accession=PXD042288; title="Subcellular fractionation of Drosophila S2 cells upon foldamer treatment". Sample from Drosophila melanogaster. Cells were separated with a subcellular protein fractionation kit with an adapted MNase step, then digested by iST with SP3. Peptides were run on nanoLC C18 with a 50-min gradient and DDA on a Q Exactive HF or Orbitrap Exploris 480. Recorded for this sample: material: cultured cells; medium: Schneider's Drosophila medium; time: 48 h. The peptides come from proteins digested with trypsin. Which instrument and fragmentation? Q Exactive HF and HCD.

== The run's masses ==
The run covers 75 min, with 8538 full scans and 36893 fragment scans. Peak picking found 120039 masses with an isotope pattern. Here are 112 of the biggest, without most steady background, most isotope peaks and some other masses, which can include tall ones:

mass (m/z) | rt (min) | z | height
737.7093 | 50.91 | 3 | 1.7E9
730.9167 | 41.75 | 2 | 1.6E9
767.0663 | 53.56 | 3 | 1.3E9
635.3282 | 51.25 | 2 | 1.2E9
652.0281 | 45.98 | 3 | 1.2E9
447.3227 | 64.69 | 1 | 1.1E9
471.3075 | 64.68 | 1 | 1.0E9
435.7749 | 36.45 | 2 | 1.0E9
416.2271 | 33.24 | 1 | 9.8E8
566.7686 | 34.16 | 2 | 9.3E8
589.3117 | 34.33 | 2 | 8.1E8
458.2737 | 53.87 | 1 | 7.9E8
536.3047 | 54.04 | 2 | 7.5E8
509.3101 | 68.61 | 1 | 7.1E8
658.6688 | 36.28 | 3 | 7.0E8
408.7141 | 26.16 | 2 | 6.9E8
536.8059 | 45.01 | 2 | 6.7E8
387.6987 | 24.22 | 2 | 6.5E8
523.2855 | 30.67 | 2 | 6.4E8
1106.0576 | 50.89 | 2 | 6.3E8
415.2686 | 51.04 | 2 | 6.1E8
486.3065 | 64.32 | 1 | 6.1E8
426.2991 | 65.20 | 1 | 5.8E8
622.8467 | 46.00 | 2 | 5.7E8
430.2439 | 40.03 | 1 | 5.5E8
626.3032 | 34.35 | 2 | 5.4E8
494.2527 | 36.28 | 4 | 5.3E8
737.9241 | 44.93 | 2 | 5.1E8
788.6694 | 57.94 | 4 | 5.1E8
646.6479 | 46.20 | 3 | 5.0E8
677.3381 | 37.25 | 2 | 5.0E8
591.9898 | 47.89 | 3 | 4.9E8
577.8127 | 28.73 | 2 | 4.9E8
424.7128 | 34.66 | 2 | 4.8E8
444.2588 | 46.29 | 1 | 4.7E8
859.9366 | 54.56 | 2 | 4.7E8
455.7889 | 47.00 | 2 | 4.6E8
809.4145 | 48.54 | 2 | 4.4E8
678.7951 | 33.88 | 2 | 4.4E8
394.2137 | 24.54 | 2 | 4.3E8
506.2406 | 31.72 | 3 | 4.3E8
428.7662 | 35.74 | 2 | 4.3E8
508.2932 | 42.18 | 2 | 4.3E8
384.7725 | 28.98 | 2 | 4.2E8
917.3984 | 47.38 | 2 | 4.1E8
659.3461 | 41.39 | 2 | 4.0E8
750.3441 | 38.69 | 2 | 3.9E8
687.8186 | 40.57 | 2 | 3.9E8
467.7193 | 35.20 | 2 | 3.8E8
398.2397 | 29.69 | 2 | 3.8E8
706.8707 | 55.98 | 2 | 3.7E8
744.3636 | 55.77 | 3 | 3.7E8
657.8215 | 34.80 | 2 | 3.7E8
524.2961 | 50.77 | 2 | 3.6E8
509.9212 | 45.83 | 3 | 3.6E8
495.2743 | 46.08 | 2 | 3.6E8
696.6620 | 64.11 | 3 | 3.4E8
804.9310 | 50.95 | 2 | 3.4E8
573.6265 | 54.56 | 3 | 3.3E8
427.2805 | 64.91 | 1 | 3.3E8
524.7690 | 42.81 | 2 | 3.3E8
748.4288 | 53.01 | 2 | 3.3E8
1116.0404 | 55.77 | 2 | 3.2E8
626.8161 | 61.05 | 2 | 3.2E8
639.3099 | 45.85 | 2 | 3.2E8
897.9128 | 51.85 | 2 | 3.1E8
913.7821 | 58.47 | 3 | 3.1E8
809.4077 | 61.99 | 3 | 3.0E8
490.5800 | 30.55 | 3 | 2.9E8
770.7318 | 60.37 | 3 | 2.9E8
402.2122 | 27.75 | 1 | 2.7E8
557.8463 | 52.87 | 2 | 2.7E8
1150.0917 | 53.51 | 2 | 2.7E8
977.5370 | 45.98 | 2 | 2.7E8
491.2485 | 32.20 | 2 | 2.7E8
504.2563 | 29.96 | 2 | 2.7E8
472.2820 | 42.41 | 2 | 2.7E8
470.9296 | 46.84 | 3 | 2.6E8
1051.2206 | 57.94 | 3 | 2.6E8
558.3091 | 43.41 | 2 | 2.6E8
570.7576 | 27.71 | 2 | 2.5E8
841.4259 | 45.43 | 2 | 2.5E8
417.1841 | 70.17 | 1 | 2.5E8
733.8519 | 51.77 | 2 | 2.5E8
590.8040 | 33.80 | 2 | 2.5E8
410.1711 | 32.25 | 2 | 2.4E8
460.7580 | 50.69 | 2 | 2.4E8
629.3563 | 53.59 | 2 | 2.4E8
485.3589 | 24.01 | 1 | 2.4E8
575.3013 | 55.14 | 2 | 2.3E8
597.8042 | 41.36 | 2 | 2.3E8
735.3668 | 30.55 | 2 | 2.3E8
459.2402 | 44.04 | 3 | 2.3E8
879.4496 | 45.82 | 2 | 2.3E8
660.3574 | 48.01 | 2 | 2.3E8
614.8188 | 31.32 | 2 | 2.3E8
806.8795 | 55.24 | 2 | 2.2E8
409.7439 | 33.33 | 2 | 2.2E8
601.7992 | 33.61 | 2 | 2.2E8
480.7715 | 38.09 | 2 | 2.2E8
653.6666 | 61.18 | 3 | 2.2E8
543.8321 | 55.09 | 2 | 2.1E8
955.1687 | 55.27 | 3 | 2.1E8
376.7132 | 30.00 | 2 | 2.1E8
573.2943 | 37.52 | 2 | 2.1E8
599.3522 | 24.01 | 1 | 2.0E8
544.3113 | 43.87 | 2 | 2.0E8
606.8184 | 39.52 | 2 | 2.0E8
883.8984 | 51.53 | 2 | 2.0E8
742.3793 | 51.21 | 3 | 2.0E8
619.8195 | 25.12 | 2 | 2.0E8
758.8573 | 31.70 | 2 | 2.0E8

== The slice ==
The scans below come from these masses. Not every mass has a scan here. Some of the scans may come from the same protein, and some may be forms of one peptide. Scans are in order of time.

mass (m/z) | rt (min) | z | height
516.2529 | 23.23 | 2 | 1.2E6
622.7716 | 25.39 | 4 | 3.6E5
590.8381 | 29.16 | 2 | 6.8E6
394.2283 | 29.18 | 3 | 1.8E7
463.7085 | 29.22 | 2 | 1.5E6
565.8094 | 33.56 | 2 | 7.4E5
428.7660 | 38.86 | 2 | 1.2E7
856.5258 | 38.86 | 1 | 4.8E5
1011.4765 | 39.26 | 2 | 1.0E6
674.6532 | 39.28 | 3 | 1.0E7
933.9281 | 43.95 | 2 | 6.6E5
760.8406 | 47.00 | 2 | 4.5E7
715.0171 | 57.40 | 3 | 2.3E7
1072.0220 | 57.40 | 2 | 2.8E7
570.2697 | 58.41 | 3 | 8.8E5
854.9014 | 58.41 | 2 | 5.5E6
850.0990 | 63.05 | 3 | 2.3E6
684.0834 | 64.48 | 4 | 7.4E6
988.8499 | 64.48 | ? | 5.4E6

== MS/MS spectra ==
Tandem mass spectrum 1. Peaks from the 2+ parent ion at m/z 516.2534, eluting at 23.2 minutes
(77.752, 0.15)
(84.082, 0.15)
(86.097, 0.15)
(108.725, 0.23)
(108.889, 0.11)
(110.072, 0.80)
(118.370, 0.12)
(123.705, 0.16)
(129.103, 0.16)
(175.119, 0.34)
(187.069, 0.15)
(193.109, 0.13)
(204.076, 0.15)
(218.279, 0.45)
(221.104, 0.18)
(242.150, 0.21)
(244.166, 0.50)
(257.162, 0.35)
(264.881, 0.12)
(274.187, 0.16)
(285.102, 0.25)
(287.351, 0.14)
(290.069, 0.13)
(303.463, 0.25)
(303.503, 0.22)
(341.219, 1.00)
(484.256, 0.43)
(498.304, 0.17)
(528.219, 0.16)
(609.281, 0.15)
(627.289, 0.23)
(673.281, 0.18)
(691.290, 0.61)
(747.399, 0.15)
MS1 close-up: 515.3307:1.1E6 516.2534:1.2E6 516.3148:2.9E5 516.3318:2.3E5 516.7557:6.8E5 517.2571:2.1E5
Suggested sequence: HM(+15.99)VGSYPPK (almost certain)
From: Rho GDP-dissociation inhibitor 3 (RhoGDI, Q9VW59)
Fragment ions:
mz,ion
244.166,y2
341.219,y3
747.399,y7
285.102,b2
221.104,b4^2+
528.219,b5
691.290,b6
129.103,y1-H2O
627.289,b6-CH4SO
673.281,b6-H2O
484.256,precursor-CH4SO^2+
84.082,Imm-K-NH3
110.072,Imm-H

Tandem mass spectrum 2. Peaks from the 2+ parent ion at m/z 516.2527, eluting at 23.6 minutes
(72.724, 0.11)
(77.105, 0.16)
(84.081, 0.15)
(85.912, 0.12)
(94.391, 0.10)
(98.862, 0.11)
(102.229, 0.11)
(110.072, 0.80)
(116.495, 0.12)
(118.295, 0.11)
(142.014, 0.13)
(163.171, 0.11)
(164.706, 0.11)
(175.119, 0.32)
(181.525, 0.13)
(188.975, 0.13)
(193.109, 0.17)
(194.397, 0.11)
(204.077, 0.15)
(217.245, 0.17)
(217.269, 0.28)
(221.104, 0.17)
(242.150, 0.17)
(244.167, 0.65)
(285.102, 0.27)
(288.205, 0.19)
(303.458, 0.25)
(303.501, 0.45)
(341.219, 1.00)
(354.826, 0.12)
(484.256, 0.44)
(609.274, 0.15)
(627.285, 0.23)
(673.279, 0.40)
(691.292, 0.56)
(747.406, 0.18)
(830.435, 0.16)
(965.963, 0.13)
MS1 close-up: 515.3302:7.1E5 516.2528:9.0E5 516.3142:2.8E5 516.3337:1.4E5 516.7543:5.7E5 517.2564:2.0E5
Same precursor as scan 1 and at about the same time. Shared peaks include scan 1's b2, b6, y2, y3 and y7.
Suggested sequence: HM(+15.99)VGSYPPK (highly likely)
From: Rho GDP-dissociation inhibitor 3 (RhoGDI, Q9VW59)
Fragment ions:
mz,ion
244.167,y2
341.219,y3
747.406,y7
285.102,b2
691.292,b6
221.104,b2-CH4SO
673.279,b6-H2O
484.256,precursor-CH4SO^2+
84.081,Imm-K-NH3
110.072,Imm-H

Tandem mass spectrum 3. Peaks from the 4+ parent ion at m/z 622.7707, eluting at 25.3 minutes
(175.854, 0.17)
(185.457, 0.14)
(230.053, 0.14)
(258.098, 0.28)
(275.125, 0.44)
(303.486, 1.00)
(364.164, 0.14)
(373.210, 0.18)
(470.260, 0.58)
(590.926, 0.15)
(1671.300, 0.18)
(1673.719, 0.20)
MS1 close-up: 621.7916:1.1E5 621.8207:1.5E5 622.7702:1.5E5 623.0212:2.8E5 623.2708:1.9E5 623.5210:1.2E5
Suggested sequence: HHPEHHDDDVHDANYQAPPEK (about even)
From: Rho GDP-dissociation inhibitor 3 (RhoGDI, Q9VW59), if the peptide is right
Fragment ions:
mz,ion
373.210,y3
470.260,y4
275.125,b2
364.164,int. HPE

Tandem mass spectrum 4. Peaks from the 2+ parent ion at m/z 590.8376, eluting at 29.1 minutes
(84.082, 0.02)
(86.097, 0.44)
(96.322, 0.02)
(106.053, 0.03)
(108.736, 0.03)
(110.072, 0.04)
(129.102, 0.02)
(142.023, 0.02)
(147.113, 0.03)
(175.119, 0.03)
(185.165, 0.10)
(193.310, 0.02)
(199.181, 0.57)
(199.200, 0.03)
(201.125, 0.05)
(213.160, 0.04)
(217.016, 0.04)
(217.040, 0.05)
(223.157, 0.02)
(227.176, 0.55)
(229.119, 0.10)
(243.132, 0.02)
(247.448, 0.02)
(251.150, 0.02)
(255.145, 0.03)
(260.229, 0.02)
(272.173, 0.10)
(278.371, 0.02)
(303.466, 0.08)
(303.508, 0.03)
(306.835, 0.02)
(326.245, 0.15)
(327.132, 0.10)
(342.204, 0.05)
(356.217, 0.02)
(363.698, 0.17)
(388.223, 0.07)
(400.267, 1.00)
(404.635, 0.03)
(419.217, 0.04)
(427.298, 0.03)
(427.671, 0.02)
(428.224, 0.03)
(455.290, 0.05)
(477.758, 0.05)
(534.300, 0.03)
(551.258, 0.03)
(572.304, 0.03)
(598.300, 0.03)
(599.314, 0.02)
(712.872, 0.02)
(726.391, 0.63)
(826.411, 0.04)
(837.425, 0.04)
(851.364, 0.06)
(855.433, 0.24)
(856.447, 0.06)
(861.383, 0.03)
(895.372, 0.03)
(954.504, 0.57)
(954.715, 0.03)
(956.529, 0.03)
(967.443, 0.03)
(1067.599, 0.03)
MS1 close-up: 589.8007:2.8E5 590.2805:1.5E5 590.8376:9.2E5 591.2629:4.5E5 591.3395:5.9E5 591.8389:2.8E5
Suggested sequence: IIVEPNDPRK (almost certain)
From: Rho GDP-dissociation inhibitor 3 (RhoGDI, Q9VW59)
Fragment ions:
mz,ion
147.113,y1
400.267,y3
726.391,y6
363.698,y6^2+
855.433,y7
428.224,y7^2+
954.504,y8
477.758,y8^2+
1067.599,y9
534.300,y9^2+
227.176,b2
326.245,b3
455.290,b4
129.102,y1-H2O
837.425,y7-H2O
419.217,y7-H2O^2+
199.181,a2
185.165,int. IV-CO
201.125,int. VE-CO
213.160,int. IV
229.119,int. VE
327.132,int. PND
342.204,int. IVE
84.082,Imm-K-NH3
86.097,Imm-L/I

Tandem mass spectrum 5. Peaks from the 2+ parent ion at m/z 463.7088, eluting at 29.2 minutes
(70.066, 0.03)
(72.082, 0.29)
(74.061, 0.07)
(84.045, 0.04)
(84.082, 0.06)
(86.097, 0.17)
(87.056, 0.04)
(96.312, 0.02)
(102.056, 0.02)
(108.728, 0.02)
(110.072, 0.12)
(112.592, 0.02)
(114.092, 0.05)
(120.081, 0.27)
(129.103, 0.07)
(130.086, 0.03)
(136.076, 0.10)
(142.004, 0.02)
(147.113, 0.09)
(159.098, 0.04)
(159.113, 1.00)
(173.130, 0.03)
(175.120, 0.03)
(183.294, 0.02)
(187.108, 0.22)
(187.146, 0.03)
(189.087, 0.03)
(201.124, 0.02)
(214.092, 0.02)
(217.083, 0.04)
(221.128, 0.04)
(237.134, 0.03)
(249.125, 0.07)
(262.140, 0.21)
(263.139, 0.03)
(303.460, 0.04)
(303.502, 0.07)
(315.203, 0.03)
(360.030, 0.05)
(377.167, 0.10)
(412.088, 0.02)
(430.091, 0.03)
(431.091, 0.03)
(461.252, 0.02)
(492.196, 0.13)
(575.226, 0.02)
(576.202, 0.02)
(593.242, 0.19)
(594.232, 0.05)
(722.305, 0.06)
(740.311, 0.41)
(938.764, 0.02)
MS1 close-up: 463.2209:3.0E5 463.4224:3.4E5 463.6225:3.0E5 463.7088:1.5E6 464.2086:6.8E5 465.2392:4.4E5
Suggested sequence: SVFTDDDK (almost certain)
From: Rho GDP-dissociation inhibitor 3 (RhoGDI, Q9VW59)
Fragment ions:
mz,ion
147.113,y1
262.140,y2
377.167,y3
492.196,y4
593.242,y5
740.311,y6
187.108,b2
129.103,y1-H2O
130.086,y1-NH3
575.226,y5-H2O
722.305,y6-H2O
159.113,a2
189.087,int. TD-CO
217.083,int. TD
221.128,int. FT-CO
249.125,int. FT
72.082,Imm-V
74.061,Imm-T
84.082,Imm-K-NH3
120.081,Imm-F

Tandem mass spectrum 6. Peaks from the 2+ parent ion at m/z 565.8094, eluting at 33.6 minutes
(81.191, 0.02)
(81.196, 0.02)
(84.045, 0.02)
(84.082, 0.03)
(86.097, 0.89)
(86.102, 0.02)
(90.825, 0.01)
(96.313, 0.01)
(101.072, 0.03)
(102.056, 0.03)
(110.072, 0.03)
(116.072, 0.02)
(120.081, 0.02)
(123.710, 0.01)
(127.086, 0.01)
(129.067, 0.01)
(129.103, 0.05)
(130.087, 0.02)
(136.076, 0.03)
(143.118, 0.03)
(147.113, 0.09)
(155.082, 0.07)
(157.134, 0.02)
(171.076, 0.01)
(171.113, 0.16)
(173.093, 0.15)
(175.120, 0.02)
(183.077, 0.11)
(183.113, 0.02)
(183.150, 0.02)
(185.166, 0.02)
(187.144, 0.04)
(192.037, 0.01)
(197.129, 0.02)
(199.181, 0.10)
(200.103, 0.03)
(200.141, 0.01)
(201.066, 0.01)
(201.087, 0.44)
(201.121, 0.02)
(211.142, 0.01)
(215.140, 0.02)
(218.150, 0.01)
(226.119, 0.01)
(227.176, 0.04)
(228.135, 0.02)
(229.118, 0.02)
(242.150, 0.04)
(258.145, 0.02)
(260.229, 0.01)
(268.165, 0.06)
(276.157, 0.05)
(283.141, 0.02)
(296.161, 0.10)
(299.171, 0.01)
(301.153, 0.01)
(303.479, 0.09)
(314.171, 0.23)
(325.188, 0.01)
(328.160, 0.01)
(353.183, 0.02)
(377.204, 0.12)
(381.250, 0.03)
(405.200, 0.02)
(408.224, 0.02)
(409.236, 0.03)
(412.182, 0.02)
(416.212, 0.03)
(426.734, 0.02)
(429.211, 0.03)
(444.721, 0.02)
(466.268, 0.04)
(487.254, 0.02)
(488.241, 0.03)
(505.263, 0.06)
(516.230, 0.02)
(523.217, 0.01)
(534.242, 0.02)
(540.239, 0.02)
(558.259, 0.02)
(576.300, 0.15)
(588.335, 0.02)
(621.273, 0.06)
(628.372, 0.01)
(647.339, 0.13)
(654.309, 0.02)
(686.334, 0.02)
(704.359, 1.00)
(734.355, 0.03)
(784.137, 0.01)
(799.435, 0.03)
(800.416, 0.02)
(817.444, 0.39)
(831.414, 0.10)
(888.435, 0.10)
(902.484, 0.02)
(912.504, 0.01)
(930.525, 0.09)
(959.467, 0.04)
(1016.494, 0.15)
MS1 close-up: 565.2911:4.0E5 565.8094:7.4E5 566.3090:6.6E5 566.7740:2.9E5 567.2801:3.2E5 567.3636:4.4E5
Suggested sequence: EALLGAAQTEK (almost certain)
From: Rho GDP-dissociation inhibitor 3 (RhoGDI, Q9VW59)
Fragment ions:
mz,ion
147.113,y1
276.157,y2
377.204,y3
505.263,y4
576.300,y5
647.339,y6
704.359,y7
817.444,y8
930.525,y9
201.087,b2
314.171,b3
129.103,y1-H2O
130.087,y1-NH3
258.145,y2-H2O
487.254,y4-H2O
488.241,y4-NH3
799.435,y8-H2O
800.416,y8-NH3
183.077,b2-H2O
296.161,b3-H2O
466.268,b5-H2O
102.056,a1
173.093,a2
129.067,int. GA
143.118,int. LG-CO
171.113,int. LG
199.181,int. LL-CO
200.103,int. AQ
227.176,int. LL
242.150,int. LGA
283.141,int. AQT-H2O
301.153,int. AQT
328.160,int. GAAQ
84.045,Imm-E-H2O
84.082,Imm-K-NH3
86.097,Imm-L/I
101.072,Imm-Q

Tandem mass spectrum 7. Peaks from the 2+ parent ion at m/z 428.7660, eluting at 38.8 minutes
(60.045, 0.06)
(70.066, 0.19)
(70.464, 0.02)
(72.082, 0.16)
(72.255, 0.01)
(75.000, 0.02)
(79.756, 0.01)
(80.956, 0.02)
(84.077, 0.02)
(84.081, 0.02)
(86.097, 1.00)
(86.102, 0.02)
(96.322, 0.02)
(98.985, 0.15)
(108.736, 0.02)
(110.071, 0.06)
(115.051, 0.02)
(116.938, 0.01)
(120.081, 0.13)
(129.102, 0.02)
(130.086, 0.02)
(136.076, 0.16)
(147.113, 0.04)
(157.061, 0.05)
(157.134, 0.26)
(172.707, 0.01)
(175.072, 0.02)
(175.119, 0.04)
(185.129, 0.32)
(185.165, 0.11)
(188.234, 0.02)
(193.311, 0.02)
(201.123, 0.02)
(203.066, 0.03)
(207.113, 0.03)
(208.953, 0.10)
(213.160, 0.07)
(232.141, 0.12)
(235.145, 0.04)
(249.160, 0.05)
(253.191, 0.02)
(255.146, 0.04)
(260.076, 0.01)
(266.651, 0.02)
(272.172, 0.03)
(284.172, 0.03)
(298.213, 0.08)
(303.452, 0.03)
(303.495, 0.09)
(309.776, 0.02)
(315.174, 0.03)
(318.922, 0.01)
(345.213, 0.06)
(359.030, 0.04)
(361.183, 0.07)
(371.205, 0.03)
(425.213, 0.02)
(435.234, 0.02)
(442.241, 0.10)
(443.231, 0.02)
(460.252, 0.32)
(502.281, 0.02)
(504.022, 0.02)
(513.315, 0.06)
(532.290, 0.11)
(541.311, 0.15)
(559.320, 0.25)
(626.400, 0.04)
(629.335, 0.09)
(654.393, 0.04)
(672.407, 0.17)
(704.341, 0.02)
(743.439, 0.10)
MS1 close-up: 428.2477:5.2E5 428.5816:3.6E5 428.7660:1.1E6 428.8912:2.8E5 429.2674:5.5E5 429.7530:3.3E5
Suggested sequence: LALVVEGR (almost certain)
From: Rho GDP-dissociation inhibitor 3 (RhoGDI, Q9VW59)
Fragment ions:
mz,ion
175.119,y1
232.141,y2
361.183,y3
460.252,y4
559.320,y5
672.407,y6
743.439,y7
185.129,b2
298.213,b3
442.241,y4-H2O
541.311,y5-H2O
654.393,y6-H2O
157.134,a2
185.165,int. LV-CO
213.160,int. LV
72.082,Imm-V
86.097,Imm-L/I

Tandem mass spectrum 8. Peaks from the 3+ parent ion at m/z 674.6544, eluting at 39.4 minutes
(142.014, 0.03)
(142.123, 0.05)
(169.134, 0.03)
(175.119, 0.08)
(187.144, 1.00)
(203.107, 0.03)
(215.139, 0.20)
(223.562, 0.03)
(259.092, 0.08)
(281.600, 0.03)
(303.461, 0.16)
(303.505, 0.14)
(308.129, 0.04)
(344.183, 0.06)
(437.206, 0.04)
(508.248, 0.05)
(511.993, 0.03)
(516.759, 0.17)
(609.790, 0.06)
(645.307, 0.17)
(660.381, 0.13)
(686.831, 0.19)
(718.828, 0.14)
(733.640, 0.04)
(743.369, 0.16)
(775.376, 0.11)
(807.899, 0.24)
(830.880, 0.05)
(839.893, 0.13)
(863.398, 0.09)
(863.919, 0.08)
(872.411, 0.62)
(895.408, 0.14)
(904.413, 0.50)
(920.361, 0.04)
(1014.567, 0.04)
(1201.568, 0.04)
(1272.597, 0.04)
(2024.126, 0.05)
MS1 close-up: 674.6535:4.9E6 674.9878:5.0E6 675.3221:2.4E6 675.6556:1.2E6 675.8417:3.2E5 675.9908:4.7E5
Suggested sequence: TIEEIM(+15.99)AADQEDESLRR (almost certain)
From: Rho GDP-dissociation inhibitor 3 (RhoGDI, Q9VW59)
Fragment ions:
mz,ion
175.119,y1
660.381,y5
516.759,y8^2+
609.790,y10^2+
645.307,y11^2+
718.828,y12^2+
775.376,y13^2+
839.893,y14^2+
904.413,y15^2+
215.139,b2
344.183,b3
508.248,y8-NH3^2+
1272.597,y11-NH3
686.831,y12-CH4SO^2+
743.369,y13-CH4SO^2+
830.880,y14-H2O^2+
872.411,y15-CH4SO^2+
895.408,y15-H2O^2+
187.144,a2
259.092,int. EE

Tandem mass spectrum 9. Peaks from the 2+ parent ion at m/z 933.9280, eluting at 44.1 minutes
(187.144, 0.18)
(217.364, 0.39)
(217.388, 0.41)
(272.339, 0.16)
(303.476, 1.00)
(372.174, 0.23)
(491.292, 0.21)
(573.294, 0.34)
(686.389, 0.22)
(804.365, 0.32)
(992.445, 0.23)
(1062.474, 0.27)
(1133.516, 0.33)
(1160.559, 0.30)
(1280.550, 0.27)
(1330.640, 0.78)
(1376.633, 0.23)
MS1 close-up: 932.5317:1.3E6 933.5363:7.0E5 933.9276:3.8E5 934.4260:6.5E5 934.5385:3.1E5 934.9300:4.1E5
Suggested sequence: TIEEIM(+15.99)AADQEDESLR selected as M+1 (about even)
From: Rho GDP-dissociation inhibitor 3 (RhoGDI, Q9VW59), if the peptide is right
Fragment ions:
mz,ion
1062.474,y9
1133.516,y10
1280.550,y11
804.365,b7
187.144,a2
372.174,int. IEE

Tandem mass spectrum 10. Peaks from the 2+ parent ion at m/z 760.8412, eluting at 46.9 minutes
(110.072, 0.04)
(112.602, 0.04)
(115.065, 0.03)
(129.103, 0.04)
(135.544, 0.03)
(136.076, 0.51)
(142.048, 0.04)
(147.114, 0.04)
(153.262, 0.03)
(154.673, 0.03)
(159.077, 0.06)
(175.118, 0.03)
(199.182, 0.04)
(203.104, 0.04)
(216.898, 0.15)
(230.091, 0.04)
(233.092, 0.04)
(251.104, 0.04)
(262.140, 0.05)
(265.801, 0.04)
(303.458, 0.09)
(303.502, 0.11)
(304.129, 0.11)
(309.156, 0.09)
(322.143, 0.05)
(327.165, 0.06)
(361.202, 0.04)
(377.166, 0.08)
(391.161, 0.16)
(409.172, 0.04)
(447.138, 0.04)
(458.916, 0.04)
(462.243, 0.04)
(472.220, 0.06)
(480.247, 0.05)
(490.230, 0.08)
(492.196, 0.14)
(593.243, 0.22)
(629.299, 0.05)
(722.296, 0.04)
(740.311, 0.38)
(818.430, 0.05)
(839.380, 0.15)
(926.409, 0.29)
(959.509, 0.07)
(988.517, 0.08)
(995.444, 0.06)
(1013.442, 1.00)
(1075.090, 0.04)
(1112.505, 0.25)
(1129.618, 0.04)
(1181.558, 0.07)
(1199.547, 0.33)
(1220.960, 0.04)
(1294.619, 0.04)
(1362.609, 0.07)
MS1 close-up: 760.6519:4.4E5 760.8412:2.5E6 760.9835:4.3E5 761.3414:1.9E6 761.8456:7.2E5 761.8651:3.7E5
Compared with scan 5, this peptide measures about 594.26 Da heavier. The peaks in common include scan 5's y1, y2, y3, y4, y5 and y6.
Suggested sequence: GTYSVSSVFTDDDK (almost certain)
From: Rho GDP-dissociation inhibitor 3 (RhoGDI, Q9VW59)
Fragment ions:
mz,ion
147.114,y1
262.140,y2
377.166,y3
492.196,y4
593.243,y5
740.311,y6
839.380,y7
926.409,y8
1013.442,y9
1112.505,y10
1199.547,y11
1362.609,y12
159.077,b2
322.143,b3
409.172,b4
129.103,y1-H2O
722.296,y6-H2O
304.129,b3-H2O
391.161,b4-H2O
490.230,b5-H2O
233.092,int. YS-H2O
251.104,int. YS
447.138,int. TDDD
136.076,Imm-Y

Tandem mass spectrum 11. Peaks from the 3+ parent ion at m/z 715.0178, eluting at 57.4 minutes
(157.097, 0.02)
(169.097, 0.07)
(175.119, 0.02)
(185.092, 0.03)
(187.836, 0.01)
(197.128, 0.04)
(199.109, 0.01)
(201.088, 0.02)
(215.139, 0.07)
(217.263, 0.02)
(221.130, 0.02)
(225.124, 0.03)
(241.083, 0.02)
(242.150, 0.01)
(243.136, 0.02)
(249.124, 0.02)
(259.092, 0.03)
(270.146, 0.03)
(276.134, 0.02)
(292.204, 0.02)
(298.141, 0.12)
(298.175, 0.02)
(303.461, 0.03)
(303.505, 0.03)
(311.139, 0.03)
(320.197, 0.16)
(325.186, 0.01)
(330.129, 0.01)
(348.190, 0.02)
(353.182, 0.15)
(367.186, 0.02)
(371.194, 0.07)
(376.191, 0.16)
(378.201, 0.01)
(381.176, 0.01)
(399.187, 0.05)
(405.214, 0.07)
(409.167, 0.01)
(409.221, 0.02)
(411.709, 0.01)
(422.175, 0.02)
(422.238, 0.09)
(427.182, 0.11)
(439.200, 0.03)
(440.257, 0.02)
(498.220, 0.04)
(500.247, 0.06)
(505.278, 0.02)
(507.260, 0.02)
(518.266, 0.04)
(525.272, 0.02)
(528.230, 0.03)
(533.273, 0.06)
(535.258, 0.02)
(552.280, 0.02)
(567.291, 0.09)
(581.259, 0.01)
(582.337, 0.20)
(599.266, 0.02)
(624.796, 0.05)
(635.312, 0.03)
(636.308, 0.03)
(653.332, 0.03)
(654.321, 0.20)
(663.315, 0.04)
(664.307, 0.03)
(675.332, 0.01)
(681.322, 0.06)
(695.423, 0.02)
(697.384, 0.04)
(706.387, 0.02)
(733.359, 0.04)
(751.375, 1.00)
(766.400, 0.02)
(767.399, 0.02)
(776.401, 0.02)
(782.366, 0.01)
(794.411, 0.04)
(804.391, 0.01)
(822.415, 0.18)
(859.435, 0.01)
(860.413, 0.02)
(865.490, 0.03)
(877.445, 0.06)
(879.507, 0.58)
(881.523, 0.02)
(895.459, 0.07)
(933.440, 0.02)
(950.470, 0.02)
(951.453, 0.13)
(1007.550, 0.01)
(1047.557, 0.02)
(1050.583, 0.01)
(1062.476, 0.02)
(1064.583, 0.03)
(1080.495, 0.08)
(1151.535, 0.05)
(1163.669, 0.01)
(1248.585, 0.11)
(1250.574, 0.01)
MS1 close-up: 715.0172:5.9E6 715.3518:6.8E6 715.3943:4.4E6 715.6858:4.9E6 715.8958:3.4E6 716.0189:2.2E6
Suggested sequence: EIQFYLTPAEEAPSGTFSR (almost certain)
From: Rho GDP-dissociation inhibitor 3 (RhoGDI, Q9VW59)
Fragment ions:
mz,ion
175.119,y1
409.221,y3
567.291,y5
654.321,y6
751.375,y7
376.191,y7^2+
822.415,y8
411.709,y8^2+
951.453,y9
1080.495,y10
1151.535,y11
1248.585,y12
624.796,y12^2+
675.332,y13^2+
243.136,b2
371.194,b3
518.266,b4
681.322,b5
794.411,b6
895.459,b7
636.308,y6-H2O
733.359,y7-H2O
367.186,y7-H2O^2+
804.391,y8-H2O
933.440,y9-H2O
1062.476,y10-H2O
225.124,b2-H2O
353.182,b3-H2O
500.247,b4-H2O
663.315,b5-H2O
664.307,b5-NH3
776.401,b6-H2O
877.445,b7-H2O
215.139,a2
653.332,a5
157.097,int. PS-CO
169.097,int. PA
185.092,int. PS
199.109,int. TP
201.088,int. AE
221.130,int. TF-CO
241.083,int. EE-H2O
242.150,int. IQ
249.124,int. TF
259.092,int. EE
270.146,int. TPA
276.134,int. QF
298.141,int. PAE
311.139,int. FY
330.129,int. AEE
378.201,int. YLT
399.187,int. TPAE
427.182,int. PAEE
439.200,int. QFY
498.220,int. PAEEA
525.272,int. FYLT
552.280,int. IQFY

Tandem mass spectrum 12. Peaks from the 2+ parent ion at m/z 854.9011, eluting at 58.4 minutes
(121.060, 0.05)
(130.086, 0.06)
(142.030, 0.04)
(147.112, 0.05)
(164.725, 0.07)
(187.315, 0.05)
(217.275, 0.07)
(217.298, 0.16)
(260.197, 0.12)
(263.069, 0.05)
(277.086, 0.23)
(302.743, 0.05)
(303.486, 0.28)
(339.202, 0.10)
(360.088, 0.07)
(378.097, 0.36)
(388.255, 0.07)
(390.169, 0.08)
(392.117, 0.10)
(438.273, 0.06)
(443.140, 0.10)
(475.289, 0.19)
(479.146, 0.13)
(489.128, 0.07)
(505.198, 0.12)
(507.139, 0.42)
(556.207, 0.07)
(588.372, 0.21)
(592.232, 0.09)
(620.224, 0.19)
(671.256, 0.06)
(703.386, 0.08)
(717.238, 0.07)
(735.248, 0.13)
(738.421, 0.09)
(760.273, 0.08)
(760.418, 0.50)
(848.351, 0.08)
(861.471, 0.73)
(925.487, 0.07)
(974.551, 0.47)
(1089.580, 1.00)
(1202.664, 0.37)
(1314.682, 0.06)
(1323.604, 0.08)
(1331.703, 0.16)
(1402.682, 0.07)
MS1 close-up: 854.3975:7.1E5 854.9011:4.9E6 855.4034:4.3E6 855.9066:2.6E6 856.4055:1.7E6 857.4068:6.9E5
Suggested sequence: DDM(+15.99)ELDLTGDLSQLK (almost certain)
From: Rho GDP-dissociation inhibitor 3 (RhoGDI, Q9VW59)
Fragment ions:
mz,ion
147.112,y1
260.197,y2
388.255,y3
475.289,y4
588.372,y5
760.418,y7
861.471,y8
974.551,y9
1089.580,y10
1202.664,y11
1331.703,y12
378.097,b3
507.139,b4
620.224,b5
735.248,b6
130.086,y1-NH3
1314.682,y12-NH3
360.088,b3-H2O
443.140,b4-CH4SO
489.128,b4-H2O
671.256,b6-CH4SO
717.238,b6-H2O
479.146,a4
592.232,a5
263.069,int. DM(+15.99)
277.086,int. M(+15.99)E
390.169,int. M(+15.99)EL
505.198,int. DM(+15.99)EL

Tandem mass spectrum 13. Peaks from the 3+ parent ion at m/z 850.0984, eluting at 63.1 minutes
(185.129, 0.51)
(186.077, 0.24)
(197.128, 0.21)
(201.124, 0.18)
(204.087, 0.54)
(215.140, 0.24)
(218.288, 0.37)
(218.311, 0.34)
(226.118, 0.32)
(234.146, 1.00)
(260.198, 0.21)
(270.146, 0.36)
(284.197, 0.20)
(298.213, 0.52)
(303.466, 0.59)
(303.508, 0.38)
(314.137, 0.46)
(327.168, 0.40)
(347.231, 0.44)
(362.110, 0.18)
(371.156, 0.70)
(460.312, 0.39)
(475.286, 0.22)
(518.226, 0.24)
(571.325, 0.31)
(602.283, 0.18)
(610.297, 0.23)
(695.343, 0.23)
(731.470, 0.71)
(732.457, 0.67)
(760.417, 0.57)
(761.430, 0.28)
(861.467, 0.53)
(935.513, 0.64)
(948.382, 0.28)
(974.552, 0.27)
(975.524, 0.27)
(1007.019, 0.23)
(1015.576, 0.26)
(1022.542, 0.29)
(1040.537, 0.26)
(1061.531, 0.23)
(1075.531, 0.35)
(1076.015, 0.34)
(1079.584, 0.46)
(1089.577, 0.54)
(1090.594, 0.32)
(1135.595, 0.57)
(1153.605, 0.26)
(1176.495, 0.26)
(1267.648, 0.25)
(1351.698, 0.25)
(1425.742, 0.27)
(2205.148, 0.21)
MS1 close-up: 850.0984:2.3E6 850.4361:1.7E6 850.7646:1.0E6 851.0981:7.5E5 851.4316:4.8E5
Suggested sequence: LALVVEGRDDM(+15.99)ELDLTGDLSQLK selected as M+2 (highly likely)
From: Rho GDP-dissociation inhibitor 3 (RhoGDI, Q9VW59)
Fragment ions:
mz,ion
260.198,y2
475.286,y4
760.417,y7
861.467,y8
974.552,y9
1089.577,y10
1075.531,y19^2+
185.129,b2
298.213,b3
284.197,int. ALV

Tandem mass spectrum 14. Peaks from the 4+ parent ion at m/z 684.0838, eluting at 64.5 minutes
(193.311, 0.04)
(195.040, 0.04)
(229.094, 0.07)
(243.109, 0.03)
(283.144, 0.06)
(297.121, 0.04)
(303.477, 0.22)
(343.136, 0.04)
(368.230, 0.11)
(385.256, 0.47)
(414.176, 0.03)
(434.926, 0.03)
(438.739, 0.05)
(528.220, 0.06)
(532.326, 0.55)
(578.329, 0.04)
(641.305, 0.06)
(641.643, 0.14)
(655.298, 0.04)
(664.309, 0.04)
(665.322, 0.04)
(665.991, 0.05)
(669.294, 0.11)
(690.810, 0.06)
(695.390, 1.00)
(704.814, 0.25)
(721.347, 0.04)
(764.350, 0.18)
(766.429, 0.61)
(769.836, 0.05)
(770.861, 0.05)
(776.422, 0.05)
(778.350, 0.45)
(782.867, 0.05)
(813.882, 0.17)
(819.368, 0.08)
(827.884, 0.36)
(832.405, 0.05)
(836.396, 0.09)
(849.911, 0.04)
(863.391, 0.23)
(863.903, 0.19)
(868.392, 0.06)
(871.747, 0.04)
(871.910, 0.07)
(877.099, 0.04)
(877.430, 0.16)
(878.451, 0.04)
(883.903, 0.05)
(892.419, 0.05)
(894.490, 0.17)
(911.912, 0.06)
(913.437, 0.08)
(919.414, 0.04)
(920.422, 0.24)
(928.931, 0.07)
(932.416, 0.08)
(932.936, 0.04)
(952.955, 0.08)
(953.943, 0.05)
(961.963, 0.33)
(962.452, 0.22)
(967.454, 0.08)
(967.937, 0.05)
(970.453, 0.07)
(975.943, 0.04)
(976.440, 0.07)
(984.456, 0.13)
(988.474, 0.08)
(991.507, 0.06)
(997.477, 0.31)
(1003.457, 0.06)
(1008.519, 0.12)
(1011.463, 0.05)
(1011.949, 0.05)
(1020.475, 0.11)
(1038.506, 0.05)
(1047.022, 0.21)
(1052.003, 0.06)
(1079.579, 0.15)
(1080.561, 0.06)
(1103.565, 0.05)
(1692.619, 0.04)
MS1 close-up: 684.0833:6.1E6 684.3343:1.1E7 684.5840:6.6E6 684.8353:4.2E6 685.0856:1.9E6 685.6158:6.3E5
Suggested sequence: no reliable match

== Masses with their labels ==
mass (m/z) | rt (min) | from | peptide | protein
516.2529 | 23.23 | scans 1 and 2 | HM(+15.99)VGSYPPK | RhoGDI
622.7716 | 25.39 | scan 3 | HHPEHHDDDVHDANYQAPPEK (uncertain) | RhoGDI, if the peptide is right
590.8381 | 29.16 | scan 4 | IIVEPNDPRK | RhoGDI
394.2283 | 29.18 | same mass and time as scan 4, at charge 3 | IIVEPNDPRK | RhoGDI
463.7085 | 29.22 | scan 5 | SVFTDDDK | RhoGDI
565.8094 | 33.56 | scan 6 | EALLGAAQTEK | RhoGDI
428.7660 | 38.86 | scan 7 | LALVVEGR | RhoGDI
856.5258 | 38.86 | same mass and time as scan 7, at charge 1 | LALVVEGR | RhoGDI
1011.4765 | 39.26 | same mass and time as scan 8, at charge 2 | TIEEIM(+15.99)AADQEDESLRR | RhoGDI
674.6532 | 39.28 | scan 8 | TIEEIM(+15.99)AADQEDESLRR | RhoGDI
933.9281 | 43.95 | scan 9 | TIEEIM(+15.99)AADQEDESLR selected as M+1 (uncertain) | RhoGDI, if the peptide is right
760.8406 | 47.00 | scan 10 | GTYSVSSVFTDDDK | RhoGDI
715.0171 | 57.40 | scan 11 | EIQFYLTPAEEAPSGTFSR | RhoGDI
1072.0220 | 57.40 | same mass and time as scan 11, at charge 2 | EIQFYLTPAEEAPSGTFSR | RhoGDI
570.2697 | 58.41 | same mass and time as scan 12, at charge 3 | DDM(+15.99)ELDLTGDLSQLK | RhoGDI
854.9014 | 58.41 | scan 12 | DDM(+15.99)ELDLTGDLSQLK | RhoGDI
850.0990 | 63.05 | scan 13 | LALVVEGRDDM(+15.99)ELDLTGDLSQLK selected as M+2 | RhoGDI
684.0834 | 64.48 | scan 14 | unknown | -
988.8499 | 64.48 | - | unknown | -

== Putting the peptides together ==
- Scans 1, 2, 4, 5, 6, 7, 8, 10, 11, 12 and 13: 10 peptides of Rho GDP-dissociation inhibitor 3 (RhoGDI, Q9VW59). These scans cover residues 29-45, 48-68, 74-96, 142-150 and 152-184 of its 201 residues. Scans 3 and 9 may belong here too.